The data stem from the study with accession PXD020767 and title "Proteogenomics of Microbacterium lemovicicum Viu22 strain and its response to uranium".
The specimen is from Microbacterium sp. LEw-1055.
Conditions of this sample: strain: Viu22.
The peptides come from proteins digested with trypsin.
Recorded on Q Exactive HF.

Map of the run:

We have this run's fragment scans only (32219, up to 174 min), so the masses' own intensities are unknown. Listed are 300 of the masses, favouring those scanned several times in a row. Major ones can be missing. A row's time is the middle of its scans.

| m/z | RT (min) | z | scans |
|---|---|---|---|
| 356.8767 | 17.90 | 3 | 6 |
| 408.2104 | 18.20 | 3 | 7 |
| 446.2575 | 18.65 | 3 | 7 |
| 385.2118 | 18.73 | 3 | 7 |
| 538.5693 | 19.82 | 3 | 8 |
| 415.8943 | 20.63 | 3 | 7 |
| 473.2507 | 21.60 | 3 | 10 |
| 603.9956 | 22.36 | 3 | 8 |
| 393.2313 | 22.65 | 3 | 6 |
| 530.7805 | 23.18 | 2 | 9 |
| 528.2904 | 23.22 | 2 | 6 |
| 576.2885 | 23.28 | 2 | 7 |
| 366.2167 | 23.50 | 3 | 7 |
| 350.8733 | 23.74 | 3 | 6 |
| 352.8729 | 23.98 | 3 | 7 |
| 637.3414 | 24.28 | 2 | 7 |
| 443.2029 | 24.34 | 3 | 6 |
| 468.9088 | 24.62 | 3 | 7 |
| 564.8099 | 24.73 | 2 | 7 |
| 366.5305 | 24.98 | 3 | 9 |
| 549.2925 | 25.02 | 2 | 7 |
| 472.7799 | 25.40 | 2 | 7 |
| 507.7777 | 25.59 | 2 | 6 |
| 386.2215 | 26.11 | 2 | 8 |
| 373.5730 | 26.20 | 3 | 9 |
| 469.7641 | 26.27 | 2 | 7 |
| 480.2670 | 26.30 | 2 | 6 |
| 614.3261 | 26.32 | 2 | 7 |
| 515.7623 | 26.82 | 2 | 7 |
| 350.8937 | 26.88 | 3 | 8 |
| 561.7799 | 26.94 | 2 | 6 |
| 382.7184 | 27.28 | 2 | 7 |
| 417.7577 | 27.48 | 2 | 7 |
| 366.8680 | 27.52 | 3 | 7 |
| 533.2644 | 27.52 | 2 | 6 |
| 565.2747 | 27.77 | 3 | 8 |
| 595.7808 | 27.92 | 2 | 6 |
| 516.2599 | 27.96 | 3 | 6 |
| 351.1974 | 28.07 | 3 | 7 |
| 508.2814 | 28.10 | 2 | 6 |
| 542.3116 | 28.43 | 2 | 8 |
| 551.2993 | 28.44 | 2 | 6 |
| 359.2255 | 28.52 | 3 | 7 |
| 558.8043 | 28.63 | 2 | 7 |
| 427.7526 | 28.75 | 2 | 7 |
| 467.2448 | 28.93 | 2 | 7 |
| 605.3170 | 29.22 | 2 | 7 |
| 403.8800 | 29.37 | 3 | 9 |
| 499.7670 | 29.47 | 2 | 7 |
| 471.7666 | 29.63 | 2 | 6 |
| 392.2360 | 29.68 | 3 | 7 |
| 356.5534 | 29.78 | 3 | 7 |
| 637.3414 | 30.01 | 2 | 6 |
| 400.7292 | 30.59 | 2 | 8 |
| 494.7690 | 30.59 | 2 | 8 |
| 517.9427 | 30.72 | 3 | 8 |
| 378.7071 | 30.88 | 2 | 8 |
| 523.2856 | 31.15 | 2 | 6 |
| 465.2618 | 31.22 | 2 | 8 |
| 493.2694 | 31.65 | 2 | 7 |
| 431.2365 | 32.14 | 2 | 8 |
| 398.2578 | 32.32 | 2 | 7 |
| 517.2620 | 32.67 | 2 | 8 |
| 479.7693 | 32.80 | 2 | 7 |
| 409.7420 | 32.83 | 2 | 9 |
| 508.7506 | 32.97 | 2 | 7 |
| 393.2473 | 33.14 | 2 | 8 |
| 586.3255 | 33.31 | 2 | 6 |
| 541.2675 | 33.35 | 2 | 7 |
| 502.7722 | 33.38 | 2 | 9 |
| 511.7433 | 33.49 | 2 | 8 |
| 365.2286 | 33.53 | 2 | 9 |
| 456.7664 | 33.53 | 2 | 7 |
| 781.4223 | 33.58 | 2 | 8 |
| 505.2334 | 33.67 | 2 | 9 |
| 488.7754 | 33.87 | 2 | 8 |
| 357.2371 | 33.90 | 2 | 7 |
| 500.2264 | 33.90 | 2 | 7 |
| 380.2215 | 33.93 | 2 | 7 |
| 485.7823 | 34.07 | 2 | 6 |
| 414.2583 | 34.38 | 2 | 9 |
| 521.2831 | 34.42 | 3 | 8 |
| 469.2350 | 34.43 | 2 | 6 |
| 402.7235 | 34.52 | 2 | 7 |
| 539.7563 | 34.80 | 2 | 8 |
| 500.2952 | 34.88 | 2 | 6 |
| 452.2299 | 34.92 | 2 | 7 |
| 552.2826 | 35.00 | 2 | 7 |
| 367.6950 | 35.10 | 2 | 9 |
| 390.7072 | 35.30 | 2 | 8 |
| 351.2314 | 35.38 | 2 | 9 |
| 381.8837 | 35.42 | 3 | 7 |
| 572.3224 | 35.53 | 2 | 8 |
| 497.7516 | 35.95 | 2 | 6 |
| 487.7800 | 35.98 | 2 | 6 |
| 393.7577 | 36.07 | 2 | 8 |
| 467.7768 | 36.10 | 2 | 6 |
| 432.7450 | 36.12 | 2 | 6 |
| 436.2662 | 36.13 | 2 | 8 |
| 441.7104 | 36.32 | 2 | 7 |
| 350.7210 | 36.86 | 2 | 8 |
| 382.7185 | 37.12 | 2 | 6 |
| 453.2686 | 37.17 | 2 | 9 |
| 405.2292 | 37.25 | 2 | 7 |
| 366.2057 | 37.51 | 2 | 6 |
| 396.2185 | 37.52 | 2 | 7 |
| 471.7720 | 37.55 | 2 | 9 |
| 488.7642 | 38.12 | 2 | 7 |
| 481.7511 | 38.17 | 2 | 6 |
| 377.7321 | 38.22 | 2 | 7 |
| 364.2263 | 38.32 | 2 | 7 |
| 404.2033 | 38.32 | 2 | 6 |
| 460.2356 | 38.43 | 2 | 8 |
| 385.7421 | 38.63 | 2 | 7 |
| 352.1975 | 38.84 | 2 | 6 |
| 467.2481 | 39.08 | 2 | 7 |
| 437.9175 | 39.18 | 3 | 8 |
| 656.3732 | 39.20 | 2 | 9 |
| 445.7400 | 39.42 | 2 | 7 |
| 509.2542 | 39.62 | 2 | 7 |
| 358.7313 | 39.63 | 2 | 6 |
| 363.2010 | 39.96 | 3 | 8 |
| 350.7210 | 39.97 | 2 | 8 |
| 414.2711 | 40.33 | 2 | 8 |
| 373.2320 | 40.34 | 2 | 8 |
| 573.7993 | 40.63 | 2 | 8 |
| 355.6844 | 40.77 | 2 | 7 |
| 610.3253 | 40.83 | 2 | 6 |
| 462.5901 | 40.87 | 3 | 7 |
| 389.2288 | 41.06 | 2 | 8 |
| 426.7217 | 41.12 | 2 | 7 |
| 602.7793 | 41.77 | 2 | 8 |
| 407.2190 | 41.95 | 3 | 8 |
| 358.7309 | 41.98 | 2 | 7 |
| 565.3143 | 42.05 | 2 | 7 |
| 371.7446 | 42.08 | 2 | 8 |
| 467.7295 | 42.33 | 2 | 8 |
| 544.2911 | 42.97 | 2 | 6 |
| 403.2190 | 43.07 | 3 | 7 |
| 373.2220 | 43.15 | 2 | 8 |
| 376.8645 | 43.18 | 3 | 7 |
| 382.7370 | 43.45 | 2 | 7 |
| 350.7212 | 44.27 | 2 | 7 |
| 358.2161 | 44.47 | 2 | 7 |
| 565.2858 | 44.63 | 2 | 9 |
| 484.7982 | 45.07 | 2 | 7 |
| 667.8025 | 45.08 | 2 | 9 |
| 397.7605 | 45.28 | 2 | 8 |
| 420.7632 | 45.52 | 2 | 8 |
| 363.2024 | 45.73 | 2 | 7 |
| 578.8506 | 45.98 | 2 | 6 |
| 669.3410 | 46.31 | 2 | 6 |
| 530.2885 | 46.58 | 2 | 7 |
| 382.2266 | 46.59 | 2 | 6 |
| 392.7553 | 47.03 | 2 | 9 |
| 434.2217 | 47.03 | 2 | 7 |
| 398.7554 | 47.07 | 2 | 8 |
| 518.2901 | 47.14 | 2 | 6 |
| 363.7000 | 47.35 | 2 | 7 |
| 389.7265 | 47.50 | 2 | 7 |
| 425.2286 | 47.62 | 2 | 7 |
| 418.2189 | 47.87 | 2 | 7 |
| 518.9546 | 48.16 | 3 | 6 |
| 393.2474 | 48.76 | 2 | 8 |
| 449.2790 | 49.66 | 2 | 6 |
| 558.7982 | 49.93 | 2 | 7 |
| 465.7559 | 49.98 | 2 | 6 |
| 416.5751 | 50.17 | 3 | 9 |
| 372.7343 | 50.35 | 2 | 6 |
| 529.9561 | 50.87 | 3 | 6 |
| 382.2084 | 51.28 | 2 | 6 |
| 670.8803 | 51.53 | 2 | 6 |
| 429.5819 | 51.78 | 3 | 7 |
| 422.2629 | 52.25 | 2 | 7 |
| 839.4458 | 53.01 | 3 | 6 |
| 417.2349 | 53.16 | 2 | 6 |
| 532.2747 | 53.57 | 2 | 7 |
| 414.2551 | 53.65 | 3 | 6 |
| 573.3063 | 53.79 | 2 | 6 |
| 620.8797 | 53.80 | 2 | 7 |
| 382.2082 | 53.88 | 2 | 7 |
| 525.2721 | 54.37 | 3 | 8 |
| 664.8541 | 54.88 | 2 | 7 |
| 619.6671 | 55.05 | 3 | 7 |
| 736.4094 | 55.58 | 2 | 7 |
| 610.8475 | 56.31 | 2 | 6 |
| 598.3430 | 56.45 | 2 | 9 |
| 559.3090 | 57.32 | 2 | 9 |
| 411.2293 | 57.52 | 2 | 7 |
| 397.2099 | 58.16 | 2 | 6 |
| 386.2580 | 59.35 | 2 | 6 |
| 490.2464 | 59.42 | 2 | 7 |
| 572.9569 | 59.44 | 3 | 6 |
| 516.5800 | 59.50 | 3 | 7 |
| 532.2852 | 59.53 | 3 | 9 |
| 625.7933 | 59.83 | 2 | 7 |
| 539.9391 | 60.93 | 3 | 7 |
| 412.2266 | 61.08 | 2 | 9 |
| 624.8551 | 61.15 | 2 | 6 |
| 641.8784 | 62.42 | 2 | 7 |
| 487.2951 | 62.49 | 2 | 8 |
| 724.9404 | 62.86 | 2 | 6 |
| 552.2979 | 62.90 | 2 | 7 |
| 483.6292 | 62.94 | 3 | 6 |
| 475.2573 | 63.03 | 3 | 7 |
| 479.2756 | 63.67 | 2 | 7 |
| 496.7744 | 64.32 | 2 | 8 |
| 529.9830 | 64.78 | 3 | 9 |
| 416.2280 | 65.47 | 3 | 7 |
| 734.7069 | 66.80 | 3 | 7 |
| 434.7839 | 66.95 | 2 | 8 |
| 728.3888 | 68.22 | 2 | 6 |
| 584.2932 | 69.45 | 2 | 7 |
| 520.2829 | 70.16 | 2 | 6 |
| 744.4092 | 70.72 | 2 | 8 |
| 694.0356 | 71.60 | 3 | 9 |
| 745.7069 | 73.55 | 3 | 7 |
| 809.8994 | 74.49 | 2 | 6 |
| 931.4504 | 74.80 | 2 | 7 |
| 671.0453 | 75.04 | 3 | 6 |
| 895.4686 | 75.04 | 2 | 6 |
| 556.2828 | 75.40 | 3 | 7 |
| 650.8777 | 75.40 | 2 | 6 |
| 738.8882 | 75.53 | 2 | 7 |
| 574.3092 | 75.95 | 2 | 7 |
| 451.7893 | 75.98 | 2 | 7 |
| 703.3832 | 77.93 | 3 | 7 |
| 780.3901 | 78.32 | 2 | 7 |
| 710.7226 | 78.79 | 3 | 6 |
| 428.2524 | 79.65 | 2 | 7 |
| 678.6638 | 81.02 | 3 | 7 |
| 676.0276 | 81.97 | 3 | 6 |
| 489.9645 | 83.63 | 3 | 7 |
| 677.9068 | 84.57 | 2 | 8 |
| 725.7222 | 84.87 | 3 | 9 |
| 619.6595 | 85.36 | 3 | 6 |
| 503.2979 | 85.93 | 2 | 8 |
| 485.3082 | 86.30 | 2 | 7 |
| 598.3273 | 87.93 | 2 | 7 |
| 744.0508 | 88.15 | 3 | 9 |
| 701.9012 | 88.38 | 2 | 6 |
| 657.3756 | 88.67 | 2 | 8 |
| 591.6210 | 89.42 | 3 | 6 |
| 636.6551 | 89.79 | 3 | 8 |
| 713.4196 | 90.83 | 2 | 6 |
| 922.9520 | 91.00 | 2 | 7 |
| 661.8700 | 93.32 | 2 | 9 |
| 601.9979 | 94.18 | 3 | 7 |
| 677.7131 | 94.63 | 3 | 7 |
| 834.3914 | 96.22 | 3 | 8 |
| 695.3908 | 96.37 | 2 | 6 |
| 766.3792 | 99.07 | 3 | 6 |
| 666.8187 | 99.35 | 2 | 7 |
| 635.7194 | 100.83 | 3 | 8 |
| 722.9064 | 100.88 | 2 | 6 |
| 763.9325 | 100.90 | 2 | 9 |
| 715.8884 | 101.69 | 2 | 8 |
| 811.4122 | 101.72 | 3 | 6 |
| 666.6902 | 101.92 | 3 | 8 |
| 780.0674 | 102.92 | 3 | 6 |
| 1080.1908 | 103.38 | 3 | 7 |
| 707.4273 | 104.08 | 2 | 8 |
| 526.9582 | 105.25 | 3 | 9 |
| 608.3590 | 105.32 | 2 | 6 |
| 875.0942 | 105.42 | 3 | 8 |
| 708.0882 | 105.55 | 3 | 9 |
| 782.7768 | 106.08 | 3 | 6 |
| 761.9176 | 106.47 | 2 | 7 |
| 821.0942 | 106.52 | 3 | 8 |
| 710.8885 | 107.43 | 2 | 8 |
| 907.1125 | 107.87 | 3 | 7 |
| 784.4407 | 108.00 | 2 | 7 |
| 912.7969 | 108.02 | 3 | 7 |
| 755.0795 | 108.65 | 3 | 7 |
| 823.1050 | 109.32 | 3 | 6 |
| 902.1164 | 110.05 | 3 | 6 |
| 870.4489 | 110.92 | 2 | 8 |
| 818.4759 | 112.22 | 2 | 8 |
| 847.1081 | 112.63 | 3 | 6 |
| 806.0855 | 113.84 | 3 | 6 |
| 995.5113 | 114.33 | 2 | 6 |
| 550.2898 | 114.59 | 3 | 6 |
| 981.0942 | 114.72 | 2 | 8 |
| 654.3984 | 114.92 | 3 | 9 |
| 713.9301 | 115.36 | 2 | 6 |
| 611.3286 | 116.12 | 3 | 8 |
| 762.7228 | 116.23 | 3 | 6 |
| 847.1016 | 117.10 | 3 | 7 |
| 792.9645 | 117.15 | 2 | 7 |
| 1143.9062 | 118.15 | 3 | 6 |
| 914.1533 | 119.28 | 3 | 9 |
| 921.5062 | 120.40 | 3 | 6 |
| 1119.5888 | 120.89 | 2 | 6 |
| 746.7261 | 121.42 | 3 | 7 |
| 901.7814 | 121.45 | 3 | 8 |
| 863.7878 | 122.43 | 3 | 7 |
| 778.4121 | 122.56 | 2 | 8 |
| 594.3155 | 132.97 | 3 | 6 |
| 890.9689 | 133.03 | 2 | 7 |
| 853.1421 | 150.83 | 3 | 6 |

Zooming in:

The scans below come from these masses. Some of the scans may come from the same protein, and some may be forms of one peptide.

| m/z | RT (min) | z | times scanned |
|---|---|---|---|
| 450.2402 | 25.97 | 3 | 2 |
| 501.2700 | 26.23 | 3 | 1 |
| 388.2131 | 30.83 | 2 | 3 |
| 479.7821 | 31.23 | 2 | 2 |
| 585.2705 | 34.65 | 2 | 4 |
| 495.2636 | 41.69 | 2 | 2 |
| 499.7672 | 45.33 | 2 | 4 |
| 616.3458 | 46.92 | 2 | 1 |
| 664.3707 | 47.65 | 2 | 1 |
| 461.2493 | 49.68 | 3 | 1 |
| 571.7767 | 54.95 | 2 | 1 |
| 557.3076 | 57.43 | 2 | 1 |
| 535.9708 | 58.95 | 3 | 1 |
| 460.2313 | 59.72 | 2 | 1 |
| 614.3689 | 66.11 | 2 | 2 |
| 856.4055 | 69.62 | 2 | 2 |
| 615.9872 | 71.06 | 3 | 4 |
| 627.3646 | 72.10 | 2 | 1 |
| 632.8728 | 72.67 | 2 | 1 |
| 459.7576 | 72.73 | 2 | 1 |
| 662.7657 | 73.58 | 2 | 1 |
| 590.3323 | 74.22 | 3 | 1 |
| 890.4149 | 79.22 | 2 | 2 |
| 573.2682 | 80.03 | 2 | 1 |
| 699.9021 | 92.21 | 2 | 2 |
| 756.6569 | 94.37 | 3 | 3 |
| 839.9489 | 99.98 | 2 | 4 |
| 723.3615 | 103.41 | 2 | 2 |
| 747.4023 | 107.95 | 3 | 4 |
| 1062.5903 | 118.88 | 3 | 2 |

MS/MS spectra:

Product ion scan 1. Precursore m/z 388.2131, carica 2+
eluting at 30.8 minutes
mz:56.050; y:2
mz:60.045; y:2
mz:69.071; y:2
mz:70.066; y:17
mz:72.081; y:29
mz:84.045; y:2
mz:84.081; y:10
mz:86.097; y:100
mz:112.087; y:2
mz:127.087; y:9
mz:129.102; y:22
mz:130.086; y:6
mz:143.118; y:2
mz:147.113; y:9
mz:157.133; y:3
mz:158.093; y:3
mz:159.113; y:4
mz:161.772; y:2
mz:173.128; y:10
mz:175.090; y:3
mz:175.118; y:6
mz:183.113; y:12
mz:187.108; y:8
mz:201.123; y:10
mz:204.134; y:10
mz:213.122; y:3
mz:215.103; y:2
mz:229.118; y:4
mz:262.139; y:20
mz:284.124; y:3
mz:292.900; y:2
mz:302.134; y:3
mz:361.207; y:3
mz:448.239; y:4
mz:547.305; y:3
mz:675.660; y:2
What it could be:
1. LDVSVDK: 0.99
Ion assignments: y1 +K at 147.113 | y2 +D at 262.139 | y3 +V at 361.207 | y4 +S at 448.239 | y5 +V at 547.305 | b2 +LD at 229.118 | y1-18 at 129.102 | y1-17 at 130.086 | a2 at 201.123 | internal-VS-28 at 159.113 | internal-VS at 187.108 | internal-DV at 215.103 | internal-DVS-18 at 284.124 | internal-DVS at 302.134 | S immonium at 60.045 | V immonium at 72.081 | K-17 immonium at 84.081 | L/I immonium at 86.097

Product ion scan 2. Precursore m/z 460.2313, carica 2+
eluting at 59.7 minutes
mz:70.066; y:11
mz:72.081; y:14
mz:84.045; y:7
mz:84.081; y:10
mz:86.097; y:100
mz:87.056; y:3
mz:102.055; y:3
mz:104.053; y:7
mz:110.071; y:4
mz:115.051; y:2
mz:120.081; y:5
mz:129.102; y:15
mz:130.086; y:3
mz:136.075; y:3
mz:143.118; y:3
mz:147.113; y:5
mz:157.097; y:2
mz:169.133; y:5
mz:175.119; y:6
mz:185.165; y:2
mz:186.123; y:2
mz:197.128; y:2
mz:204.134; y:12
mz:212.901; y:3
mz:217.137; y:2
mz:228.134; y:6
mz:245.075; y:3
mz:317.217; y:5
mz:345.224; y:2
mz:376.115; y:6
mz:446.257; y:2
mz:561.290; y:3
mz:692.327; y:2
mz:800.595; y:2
What it could be:
1. GGLMDELGK: 0.99
From: Signal recognition particle receptor FtsY (ftsY, A0A147F701, Microbacterium testaceum)
Ion assignments: y1 +K at 147.113 | y2 +G at 204.134 | y3 +L at 317.217 | y4 +E at 446.257 | y5 +D at 561.290 | y6 +M at 692.327 | b2 +GG at 115.051 | b3 +L at 228.134 | y1-18 at 129.102 | y1-17 at 130.086 | y2-18 at 186.123 | a2 at 87.056 | internal-DE at 245.075 | internal-MDE at 376.115 | E-18 immonium at 84.045 | K-17 immonium at 84.081 | L/I immonium at 86.097 | E immonium at 102.055 | M immonium at 104.053

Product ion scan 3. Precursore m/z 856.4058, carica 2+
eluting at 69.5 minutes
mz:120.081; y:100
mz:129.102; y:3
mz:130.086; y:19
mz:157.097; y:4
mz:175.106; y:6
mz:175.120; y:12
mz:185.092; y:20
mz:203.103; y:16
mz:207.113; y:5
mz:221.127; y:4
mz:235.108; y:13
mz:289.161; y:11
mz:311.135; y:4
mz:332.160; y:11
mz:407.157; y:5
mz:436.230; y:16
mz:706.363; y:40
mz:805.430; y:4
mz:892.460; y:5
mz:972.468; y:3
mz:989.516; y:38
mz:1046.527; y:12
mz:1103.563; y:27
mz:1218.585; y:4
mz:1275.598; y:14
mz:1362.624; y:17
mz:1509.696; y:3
What it could be:
1. TTFSGDGGPSVGNVFNR: 0.99
Ion assignments: y1 +R at 175.120 | y2 +N at 289.161 | y3 +F at 436.230 | y6 +GNV at 706.363 | y7 +V at 805.430 | y8 +S at 892.460 | y9 +P at 989.516 | y10 +G at 1046.527 | y11 +G at 1103.563 | y12 +D at 1218.585 | y13 +G at 1275.598 | y14 +S at 1362.624 | y15 +F at 1509.696 | b2 +TT at 203.103 | b2-18 at 185.092 | b3-18 at 332.160 | a2 at 175.106 | internal-VG-28 at 129.102 | internal-VG at 157.097 | internal-FS-28 at 207.113 | internal-FS at 235.108 | internal-FSGD at 407.157 | F immonium at 120.081

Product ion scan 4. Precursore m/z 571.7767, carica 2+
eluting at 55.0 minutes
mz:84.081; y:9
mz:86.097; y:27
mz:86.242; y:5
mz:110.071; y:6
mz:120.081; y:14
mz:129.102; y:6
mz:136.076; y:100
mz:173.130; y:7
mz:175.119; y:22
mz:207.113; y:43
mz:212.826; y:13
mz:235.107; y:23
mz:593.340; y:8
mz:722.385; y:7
What it could be:
1. YAADEGITFR: 0.90
Ion assignments: y1 +R at 175.119 | y5 at 593.340 | y6 +E at 722.385 | b2 +YA at 235.107 | a2 at 207.113 | L/I immonium at 86.097 | F immonium at 120.081 | Y immonium at 136.076

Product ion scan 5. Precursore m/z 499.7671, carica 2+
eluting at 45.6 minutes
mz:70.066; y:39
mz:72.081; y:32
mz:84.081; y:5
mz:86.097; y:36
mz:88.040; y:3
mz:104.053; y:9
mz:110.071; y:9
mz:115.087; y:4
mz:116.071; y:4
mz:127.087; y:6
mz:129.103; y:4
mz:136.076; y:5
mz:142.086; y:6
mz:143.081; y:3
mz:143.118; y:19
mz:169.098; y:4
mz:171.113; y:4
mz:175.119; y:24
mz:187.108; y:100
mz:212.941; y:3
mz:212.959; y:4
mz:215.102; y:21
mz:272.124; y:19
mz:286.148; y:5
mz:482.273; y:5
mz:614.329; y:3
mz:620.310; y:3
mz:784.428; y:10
What it could be:
1. DVGIDPVQR: 0.95
Ion assignments: y1 +R at 175.119 | y5 at 614.329 | y7 +GI at 784.428 | b2 +DV at 215.102 | b3 +G at 272.124 | y2-17 at 286.148 | y4-17 at 482.273 | a1 at 88.040 | a2 at 187.108 | internal-GI-28 at 143.118 | internal-GI at 171.113 | P immonium at 70.066 | V immonium at 72.081 | L/I immonium at 86.097

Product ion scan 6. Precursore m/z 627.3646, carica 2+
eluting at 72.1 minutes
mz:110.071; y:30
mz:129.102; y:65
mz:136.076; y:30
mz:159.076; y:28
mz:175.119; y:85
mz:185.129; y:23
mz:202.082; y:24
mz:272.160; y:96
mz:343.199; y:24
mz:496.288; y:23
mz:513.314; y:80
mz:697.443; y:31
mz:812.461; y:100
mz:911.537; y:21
What it could be:
1. SALAVDAIPLQR: 0.99
Ion assignments: y1 +R at 175.119 | y4 +PLQ at 513.314 | y7 +DAI at 812.461 | y8 +V at 911.537 | b2 +SA at 159.076 | b3 +L at 272.160 | b4 +A at 343.199 | y4-17 at 496.288 | internal-AL at 185.129

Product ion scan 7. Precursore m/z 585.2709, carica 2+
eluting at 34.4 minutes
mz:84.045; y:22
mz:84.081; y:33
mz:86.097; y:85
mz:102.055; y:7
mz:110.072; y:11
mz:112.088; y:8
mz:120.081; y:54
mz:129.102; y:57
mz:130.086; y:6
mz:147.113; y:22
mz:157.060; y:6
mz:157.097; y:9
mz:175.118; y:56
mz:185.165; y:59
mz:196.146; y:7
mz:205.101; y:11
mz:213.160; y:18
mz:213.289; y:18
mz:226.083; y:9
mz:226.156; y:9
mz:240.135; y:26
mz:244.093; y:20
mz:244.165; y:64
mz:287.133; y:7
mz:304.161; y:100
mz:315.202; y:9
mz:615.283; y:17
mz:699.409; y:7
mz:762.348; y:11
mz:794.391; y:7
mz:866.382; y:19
What it could be:
1. ENFFGRDER: 0.90
Ion assignments: y1 +R at 175.118 | y2 +E at 304.161 | b2 +EN at 244.093 | b7 at 866.382 | y2-17 at 287.133 | y5-17 at 615.283 | y6-17 at 762.348 | b2-18 at 226.083 | a1 at 102.055 | E-18 immonium at 84.045 | R-17 immonium at 112.088 | F immonium at 120.081

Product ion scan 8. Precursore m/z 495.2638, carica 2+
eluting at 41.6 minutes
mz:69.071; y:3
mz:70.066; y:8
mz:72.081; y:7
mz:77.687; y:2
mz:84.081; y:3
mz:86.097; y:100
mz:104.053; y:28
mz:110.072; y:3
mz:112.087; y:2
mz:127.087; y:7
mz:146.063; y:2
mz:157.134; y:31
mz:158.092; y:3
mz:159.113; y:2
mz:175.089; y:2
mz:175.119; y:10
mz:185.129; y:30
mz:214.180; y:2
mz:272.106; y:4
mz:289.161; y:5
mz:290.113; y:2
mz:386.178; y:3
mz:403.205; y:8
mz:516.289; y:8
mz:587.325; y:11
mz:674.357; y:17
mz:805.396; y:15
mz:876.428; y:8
What it could be:
1. IAMSALNGGR: 0.99
From: a variant or close relative of Acyl-CoA dehydrogenase (MTE01_30130, A0A4Y3QRM9, Microbacterium testaceum)
Ion assignments: y1 +R at 175.119 | y3 +GG at 289.161 | y5 +LN at 516.289 | y7 +SA at 674.357 | y8 +M at 805.396 | y9 +A at 876.428 | b2 +IA at 185.129 | b4 +MS at 403.205 | b6 +AL at 587.325 | y1-17 at 158.092 | y4-17 at 386.178 | a2 at 157.134 | L/I immonium at 86.097 | M immonium at 104.053 | R-17 immonium at 112.087

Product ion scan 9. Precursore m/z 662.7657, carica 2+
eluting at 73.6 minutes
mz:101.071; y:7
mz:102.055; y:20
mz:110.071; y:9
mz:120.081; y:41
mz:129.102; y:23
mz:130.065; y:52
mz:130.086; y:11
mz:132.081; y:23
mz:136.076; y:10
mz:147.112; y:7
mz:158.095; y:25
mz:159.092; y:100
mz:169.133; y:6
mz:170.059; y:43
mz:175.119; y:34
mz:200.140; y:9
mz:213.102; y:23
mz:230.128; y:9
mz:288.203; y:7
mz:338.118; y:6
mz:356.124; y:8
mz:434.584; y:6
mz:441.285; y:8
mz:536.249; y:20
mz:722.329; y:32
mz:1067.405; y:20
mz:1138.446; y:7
What it could be:
1. WADDDWMTER: 0.99
Ion assignments: y1 +R at 175.119 | y4 +MTE at 536.249 | y5 +W at 722.329 | y8 +DDD at 1067.405 | y9 +A at 1138.446 | a2 at 230.128 | E immonium at 102.055 | W immonium at 159.092

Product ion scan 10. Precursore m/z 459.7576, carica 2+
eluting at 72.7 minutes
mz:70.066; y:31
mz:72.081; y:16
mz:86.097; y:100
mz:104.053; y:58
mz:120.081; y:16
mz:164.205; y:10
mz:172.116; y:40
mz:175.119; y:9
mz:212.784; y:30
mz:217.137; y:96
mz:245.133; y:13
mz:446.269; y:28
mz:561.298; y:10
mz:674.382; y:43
What it could be:
1. MLIDLTGR: 0.99
Ion assignments: y1 +R at 175.119 | y4 +LTG at 446.269 | y5 +D at 561.298 | y6 +I at 674.382 | b2 +ML at 245.133 | a2 at 217.137 | L/I immonium at 86.097 | M immonium at 104.053

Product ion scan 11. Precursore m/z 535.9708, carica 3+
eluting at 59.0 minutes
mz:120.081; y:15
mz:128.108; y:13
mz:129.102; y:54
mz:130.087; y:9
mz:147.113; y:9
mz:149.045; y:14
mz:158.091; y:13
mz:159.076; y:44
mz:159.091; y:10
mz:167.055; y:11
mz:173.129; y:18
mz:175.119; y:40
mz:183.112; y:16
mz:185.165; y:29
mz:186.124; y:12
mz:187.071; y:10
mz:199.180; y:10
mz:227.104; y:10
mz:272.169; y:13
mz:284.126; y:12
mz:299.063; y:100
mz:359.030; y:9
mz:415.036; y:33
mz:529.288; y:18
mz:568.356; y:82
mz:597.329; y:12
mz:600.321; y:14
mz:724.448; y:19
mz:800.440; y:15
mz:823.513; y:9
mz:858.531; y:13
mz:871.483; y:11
What it could be:
1. DAPEGSILVGVPAKPR: 0.90
Ion assignments: y1 +R at 175.119 | y2 +P at 272.169 | y5 +PAK at 568.356 | y7 +GV at 724.448 | y8 +V at 823.513 | b2 +DA at 187.071 | b3 +P at 284.126 | y1-17 at 158.091 | a2 at 159.076 | internal-PEGSIL at 597.329

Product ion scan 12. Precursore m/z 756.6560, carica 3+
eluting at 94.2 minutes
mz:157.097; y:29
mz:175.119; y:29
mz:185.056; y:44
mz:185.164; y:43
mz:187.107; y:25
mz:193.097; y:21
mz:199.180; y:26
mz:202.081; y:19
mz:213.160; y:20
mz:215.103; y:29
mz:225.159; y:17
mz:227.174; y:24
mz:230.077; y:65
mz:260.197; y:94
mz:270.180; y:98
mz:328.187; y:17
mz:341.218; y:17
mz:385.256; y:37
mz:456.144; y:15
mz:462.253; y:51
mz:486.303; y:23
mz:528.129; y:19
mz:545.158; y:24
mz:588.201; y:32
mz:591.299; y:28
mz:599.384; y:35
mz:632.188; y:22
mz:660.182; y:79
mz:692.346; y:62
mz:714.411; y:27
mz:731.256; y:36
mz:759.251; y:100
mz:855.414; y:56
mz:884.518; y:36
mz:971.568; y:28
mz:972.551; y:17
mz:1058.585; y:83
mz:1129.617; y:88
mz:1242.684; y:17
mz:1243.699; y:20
What it could be: unidentified

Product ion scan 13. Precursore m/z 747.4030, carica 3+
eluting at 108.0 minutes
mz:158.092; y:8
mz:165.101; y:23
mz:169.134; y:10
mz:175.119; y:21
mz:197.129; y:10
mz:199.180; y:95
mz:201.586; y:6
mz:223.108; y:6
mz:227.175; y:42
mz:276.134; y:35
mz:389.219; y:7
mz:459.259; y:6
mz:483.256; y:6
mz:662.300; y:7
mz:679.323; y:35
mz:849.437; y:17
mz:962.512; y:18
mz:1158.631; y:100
What it could be:
1. IIFQLNDTHPVIAVPEFMR: 0.90
Ion assignments: y1 +R at 175.119 | y5 at 679.323 | y7 +AV at 849.437 | y8 +I at 962.512 | y10 +PV at 1158.631 | b2 +II at 227.175 | y1-17 at 158.092 | y5-17 at 662.300 | a2 at 199.180 | internal-PV-28 at 169.134 | internal-PV at 197.129 | internal-FQ at 276.134 | internal-IFQ at 389.219

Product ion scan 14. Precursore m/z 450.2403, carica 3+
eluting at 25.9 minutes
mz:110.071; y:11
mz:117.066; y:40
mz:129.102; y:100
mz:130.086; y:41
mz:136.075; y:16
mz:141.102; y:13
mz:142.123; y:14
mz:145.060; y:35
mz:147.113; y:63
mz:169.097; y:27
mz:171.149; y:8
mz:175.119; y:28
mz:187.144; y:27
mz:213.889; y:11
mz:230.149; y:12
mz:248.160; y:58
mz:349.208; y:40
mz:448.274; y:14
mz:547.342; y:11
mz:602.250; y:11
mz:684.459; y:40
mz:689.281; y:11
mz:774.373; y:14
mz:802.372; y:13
What it could be:
1. SGADRDSLVVTTK: 0.99
Ion assignments: y1 +K at 147.113 | y2 +T at 248.160 | y3 +T at 349.208 | y4 +V at 448.274 | y5 +V at 547.342 | b2 +SG at 145.060 | b6 at 602.250 | b7 +S at 689.281 | b8 +L at 802.372 | y1-18 at 129.102 | y1-17 at 130.086 | y2-18 at 230.149 | a2 at 117.066 | a8 at 774.373

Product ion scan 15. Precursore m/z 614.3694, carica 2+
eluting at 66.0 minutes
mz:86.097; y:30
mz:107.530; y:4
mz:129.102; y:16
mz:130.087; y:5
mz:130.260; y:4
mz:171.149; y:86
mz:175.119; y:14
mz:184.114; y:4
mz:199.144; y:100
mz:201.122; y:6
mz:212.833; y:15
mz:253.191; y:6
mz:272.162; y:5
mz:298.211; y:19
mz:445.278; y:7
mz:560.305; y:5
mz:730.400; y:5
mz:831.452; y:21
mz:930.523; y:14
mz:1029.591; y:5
What it could be:
1. VVVVTAVDNLAK: 0.99
Ion assignments: y4 at 445.278 | y5 +D at 560.305 | y7 +AV at 730.400 | y8 +T at 831.452 | y9 +V at 930.523 | y10 +V at 1029.591 | b2 +VV at 199.144 | b3 +V at 298.211 | y1-18 at 129.102 | y1-17 at 130.087 | y2-17 at 201.122 | a2 at 171.149 | internal-VTA at 272.162 | L/I immonium at 86.097

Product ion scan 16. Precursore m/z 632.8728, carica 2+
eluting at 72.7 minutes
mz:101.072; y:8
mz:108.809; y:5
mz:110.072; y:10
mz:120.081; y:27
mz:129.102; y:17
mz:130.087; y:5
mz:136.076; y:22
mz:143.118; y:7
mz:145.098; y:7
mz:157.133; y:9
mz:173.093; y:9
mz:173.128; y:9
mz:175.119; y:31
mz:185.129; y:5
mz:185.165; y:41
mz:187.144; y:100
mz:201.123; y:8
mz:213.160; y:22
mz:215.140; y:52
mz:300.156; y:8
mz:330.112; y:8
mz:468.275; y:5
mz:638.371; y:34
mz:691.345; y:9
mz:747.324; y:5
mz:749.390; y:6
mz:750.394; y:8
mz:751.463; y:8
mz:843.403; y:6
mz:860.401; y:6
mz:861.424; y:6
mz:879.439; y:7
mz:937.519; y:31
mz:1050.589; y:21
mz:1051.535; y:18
What it could be:
1. TLLGEIGLGHVR: 0.99
Ion assignments: y1 +R at 175.119 | y4 +GHV at 468.275 | y6 +GL at 638.371 | y7 +I at 751.463 | y9 +GE at 937.519 | y10 +L at 1050.589 | b2 +TL at 215.140 | a2 at 187.144 | internal-LGE at 300.156 | H immonium at 110.072

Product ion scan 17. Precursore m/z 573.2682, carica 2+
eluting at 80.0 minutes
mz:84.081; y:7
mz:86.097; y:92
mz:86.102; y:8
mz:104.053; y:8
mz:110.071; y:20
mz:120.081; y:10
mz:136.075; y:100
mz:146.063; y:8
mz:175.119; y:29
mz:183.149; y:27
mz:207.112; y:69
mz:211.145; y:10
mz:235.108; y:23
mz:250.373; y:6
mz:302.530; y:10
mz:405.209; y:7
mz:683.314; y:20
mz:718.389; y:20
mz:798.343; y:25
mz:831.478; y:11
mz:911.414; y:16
What it could be:
1. AYLDFMTER: 0.99
Ion assignments: y1 +R at 175.119 | y3 +TE at 405.209 | y5 +FM at 683.314 | y6 +D at 798.343 | b2 +AY at 235.108 | a2 at 207.112 | L/I immonium at 86.097 | M immonium at 104.053 | F immonium at 120.081 | Y immonium at 136.075

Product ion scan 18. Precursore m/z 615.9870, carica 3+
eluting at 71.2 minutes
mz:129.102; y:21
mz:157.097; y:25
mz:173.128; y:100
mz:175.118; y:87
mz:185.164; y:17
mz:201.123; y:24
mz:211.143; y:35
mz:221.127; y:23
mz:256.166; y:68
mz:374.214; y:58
What it could be:
1. VGVITFPGSLDDRDAQR: 0.90
Ion assignments: y1 +R at 175.118 | y3 +AQ at 374.214 | b2 +VG at 157.097 | b3 +V at 256.166 | a2 at 129.102 | internal-SL-28 at 173.128 | internal-SL at 201.123

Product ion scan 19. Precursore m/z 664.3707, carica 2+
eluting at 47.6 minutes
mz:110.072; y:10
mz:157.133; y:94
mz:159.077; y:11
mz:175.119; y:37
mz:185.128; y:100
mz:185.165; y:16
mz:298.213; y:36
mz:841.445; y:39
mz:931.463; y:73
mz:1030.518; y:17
What it could be:
1. ALLVGGGAQSEAVR: 0.90
Ion assignments: y1 +R at 175.119 | y10 at 931.463 | y11 +V at 1030.518 | b2 +AL at 185.128 | b3 +L at 298.213 | a2 at 157.133

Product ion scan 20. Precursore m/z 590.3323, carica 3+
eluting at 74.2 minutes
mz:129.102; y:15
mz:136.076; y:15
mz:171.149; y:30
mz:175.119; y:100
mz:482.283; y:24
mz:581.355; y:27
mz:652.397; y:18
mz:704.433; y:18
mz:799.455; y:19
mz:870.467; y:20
What it could be:
1. LSELDRGVVFAVAHVR picked at isotope +1: 0.90
Ion assignments: y1 +R at 175.119 | y4 +AHV at 482.283 | y5 +V at 581.355 | y7 +FA at 799.455 | b8 at 870.467

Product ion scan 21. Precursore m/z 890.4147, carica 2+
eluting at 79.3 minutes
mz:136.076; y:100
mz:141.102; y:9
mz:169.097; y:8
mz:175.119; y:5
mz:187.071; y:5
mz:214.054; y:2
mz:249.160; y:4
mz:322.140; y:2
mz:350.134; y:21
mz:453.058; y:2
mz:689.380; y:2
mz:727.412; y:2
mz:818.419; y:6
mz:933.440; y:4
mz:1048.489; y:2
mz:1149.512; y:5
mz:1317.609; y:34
What it could be:
1. ADYIPATDDEAMQALR: 0.99
Ion assignments: y1 +R at 175.119 | y6 at 689.380 | y7 +E at 818.419 | y8 +D at 933.440 | y9 +D at 1048.489 | y10 +T at 1149.512 | y12 +PA at 1317.609 | b2 +AD at 187.071 | b3 +Y at 350.134 | a3 at 322.140 | internal-PA-28 at 141.102 | internal-PA at 169.097 | Y immonium at 136.076

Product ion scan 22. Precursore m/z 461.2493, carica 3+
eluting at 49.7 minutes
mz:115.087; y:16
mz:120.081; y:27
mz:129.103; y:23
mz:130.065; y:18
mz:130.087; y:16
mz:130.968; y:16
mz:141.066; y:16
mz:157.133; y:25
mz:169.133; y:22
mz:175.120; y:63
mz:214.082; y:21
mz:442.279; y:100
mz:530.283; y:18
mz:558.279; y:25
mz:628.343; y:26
What it could be:
1. GRWSAPVADGPLR: 0.90
Ion assignments: y1 +R at 175.120 | y4 +GPL at 442.279 | y6 +AD at 628.343 | b5 at 558.279 | a5 at 530.283

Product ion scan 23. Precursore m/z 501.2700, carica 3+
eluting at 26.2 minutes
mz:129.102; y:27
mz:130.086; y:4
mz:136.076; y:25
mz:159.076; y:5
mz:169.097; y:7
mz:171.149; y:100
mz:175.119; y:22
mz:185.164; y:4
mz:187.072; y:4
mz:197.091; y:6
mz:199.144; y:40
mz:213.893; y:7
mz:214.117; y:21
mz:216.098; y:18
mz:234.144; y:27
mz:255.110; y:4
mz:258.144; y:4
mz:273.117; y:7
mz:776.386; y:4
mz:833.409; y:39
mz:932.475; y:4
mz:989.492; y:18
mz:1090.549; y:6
What it could be:
1. VVVNTGVGEAARDSK: 0.99
From: 50S ribosomal protein L5 (rplE, A0ACD4B3S2, Microbacterium maritypicum)
Ion assignments: y2 +SK at 234.144 | y7 at 776.386 | y8 +G at 833.409 | y9 +V at 932.475 | y10 +G at 989.492 | y11 +T at 1090.549 | b2 +VV at 199.144 | y1-18 at 129.102 | y1-17 at 130.086 | a2 at 171.149 | internal-TG at 159.076 | internal-GE at 187.072 | internal-VN at 214.117 | internal-NT at 216.098 | internal-NTG-18 at 255.110 | internal-TGV at 258.144 | internal-NTG at 273.117

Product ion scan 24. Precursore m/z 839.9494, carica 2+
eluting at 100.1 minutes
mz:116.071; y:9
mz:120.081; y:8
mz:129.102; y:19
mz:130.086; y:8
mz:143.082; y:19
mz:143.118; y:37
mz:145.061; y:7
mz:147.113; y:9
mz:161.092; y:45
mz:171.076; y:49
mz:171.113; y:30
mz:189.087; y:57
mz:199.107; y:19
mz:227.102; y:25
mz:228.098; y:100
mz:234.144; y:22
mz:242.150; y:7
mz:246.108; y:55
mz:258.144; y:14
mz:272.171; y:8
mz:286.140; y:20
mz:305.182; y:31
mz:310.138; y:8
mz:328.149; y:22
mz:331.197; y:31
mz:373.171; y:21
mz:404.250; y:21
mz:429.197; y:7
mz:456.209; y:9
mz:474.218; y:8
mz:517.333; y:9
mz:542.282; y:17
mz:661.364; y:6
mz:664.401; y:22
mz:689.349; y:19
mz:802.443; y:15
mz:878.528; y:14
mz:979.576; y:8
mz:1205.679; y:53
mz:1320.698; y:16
What it could be:
1. TSGLDPETTLFIVASK: 0.99
Ion assignments: y1 +K at 147.113 | y2 +S at 234.144 | y3 +A at 305.182 | y4 +V at 404.250 | y5 +I at 517.333 | y6 +F at 664.401 | y8 +TL at 878.528 | y9 +T at 979.576 | y11 +PE at 1205.679 | y12 +D at 1320.698 | b2 +TS at 189.087 | b3 +G at 246.108 | b5 +LD at 474.218 | y1-18 at 129.102 | y1-17 at 130.086 | b2-18 at 171.076 | b3-18 at 228.098 | b5-18 at 456.209 | a2 at 161.092 | internal-GL-28 at 143.118 | internal-SG at 145.061 | internal-GL at 171.113 | internal-PE-28 at 199.107 | internal-PE at 227.102 | internal-SGL at 258.144 | internal-GLD at 286.140 | internal-PET-18 at 310.138 | internal-PET at 328.149 | internal-SGLD at 373.171 | internal-PETT at 429.197 | internal-PETTL at 542.282 | internal-PETTLF at 689.349 | F immonium at 120.081

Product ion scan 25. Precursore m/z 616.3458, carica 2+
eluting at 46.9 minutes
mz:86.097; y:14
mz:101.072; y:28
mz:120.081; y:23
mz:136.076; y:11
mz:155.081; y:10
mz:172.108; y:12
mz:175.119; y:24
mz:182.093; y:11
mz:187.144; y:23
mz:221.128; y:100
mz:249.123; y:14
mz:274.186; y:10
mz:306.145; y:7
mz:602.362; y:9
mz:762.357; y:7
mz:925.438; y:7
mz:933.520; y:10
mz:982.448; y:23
What it could be: none found

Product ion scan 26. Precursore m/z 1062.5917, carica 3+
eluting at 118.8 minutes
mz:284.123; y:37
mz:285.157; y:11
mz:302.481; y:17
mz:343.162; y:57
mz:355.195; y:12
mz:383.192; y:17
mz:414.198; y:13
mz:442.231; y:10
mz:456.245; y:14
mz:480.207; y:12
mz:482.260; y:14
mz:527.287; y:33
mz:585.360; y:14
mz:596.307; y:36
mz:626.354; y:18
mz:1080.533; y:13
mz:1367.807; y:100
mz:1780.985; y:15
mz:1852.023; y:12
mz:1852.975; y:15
What it could be:
1. LALGGDLVPDAVNVAGGAIDPYVRPGIPLVEK: 0.60
2. none of these: 0.40
Ion assignments: y5 at 585.360 | y12 at 1367.807 | y17 at 1780.985 | y18 +A at 1852.023 | b6 at 527.287 | internal-PDA at 284.123 | internal-AVN at 285.157 | internal-LGGD at 343.162 | internal-VPDA at 383.192 | internal-PDAVNV at 596.307

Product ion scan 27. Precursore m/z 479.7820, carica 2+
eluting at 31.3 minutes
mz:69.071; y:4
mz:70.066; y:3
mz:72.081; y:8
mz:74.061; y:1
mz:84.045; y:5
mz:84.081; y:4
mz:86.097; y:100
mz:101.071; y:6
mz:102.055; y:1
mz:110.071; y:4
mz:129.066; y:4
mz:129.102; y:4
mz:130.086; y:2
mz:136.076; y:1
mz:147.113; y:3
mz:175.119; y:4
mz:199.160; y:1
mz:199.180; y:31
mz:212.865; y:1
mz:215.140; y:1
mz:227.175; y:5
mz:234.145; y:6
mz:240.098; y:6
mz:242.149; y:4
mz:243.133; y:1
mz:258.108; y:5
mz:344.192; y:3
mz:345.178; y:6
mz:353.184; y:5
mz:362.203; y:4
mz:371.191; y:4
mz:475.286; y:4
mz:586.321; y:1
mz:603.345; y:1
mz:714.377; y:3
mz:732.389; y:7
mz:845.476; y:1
What it could be:
1. IIEQLQSK: 0.99
Ion assignments: y1 +K at 147.113 | y2 +S at 234.145 | y3 +Q at 362.203 | y4 +L at 475.286 | y5 +Q at 603.345 | y6 +E at 732.389 | y7 +I at 845.476 | b2 +II at 227.175 | y1-18 at 129.102 | y1-17 at 130.086 | y3-18 at 344.192 | y3-17 at 345.178 | y5-17 at 586.321 | y6-18 at 714.377 | a2 at 199.180 | internal-IE-28 at 215.140 | internal-EQ-18 at 240.098 | internal-QL at 242.149 | internal-IE at 243.133 | internal-EQ at 258.108 | internal-IEQ-18 at 353.184 | internal-IEQ at 371.191 | E-18 immonium at 84.045 | K-17 immonium at 84.081 | L/I immonium at 86.097 | Q immonium at 101.071 | E immonium at 102.055

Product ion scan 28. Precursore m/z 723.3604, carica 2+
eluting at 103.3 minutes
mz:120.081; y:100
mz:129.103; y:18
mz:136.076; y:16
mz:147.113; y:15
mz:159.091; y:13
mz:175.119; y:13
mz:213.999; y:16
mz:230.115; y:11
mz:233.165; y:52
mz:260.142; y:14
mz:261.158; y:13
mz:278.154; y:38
What it could be:
1. IFTWTQLYDMK: 0.90
Ion assignments: y1 +K at 147.113 | y2 +M at 278.154 | b2 +IF at 261.158 | y1-18 at 129.103 | y2-18 at 260.142 | a2 at 233.165 | internal-TQ at 230.115 | F immonium at 120.081 | Y immonium at 136.076 | W immonium at 159.091

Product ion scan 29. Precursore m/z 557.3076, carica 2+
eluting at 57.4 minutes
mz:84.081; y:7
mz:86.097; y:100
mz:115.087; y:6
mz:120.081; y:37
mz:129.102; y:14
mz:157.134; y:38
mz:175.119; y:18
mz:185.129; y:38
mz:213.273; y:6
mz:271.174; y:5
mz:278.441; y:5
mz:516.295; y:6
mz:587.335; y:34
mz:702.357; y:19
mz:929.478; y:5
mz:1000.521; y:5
What it could be:
1. IAAGVDAPLMR: 0.99
Ion assignments: y1 +R at 175.119 | y4 +PLM at 516.295 | y5 +A at 587.335 | y6 +D at 702.357 | y9 +AGV at 929.478 | y10 +A at 1000.521 | b2 +IA at 185.129 | a2 at 157.134 | L/I immonium at 86.097

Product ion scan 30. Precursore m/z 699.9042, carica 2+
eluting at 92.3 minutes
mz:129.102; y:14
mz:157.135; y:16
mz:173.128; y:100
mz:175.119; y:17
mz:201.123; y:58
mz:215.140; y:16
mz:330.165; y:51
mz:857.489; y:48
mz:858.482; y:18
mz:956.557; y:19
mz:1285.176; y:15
What it could be:
1. TVELVGAEVAAALR: 0.85
2. none of these: 0.15
Ion assignments: y1 +R at 175.119 | y9 at 857.489 | y10 +V at 956.557 | b2 +TV at 201.123 | b3 +E at 330.165 | a2 at 173.128

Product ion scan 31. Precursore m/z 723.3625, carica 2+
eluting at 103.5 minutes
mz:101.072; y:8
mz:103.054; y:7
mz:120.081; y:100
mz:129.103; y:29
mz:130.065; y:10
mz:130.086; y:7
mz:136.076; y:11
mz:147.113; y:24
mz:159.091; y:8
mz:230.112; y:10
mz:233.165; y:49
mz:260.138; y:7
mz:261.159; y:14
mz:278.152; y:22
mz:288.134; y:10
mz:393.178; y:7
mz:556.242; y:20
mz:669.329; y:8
Same precursor as scan 28 and at about the same time. Recurring here: that scan's b2, y1 and y2.
What it could be:
1. IFTWTQLYDMK: 0.99
Ion assignments: y1 +K at 147.113 | y2 +M at 278.152 | y3 +D at 393.178 | y4 +Y at 556.242 | y5 +L at 669.329 | b2 +IF at 261.159 | y1-18 at 129.103 | y1-17 at 130.086 | a2 at 233.165 | internal-TQ at 230.112 | internal-TW-28 at 260.138 | internal-TW at 288.134 | Q immonium at 101.072 | F immonium at 120.081 | Y immonium at 136.076 | W immonium at 159.091

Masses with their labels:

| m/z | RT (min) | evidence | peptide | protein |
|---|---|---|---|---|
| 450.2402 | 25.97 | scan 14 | SGADRDSLVVTTK | - |
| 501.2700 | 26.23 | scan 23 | VVVNTGVGEAARDSK | rplE |
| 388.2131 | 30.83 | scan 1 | LDVSVDK | - |
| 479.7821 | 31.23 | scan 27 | IIEQLQSK | - |
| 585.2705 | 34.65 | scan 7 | ENFFGRDER | - |
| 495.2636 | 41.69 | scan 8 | IAMSALNGGR | a variant or close relative of Acyl-CoA dehydrogenase (A0A4Y3QRM9) |
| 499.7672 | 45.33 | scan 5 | DVGIDPVQR | - |
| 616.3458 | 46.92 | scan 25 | unknown | - |
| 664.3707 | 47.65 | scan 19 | ALLVGGGAQSEAVR | - |
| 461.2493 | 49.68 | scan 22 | GRWSAPVADGPLR | - |
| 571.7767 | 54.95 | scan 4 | YAADEGITFR | - |
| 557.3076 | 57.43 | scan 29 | IAAGVDAPLMR | - |
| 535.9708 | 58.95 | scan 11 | DAPEGSILVGVPAKPR | - |
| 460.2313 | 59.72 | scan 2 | GGLMDELGK | ftsY |
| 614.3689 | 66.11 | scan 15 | VVVVTAVDNLAK | - |
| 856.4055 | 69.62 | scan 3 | TTFSGDGGPSVGNVFNR | - |
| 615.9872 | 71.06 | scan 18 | VGVITFPGSLDDRDAQR | - |
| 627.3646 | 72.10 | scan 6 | SALAVDAIPLQR | - |
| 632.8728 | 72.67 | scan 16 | TLLGEIGLGHVR | - |
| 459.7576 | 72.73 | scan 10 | MLIDLTGR | - |
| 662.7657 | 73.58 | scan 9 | WADDDWMTER | - |
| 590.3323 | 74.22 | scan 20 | LSELDRGVVFAVAHVR picked at isotope +1 | - |
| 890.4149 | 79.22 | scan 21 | ADYIPATDDEAMQALR | - |
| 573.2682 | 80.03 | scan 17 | AYLDFMTER | - |
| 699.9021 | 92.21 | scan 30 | TVELVGAEVAAALR | - |
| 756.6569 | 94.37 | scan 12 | unknown | - |
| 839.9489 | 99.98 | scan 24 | TSGLDPETTLFIVASK | - |
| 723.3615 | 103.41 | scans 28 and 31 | IFTWTQLYDMK | - |
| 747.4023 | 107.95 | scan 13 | IIFQLNDTHPVIAVPEFMR | - |
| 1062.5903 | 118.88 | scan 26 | LALGGDLVPDAVNVAGGAIDPYVRPGIPLVEK (uncertain) | - |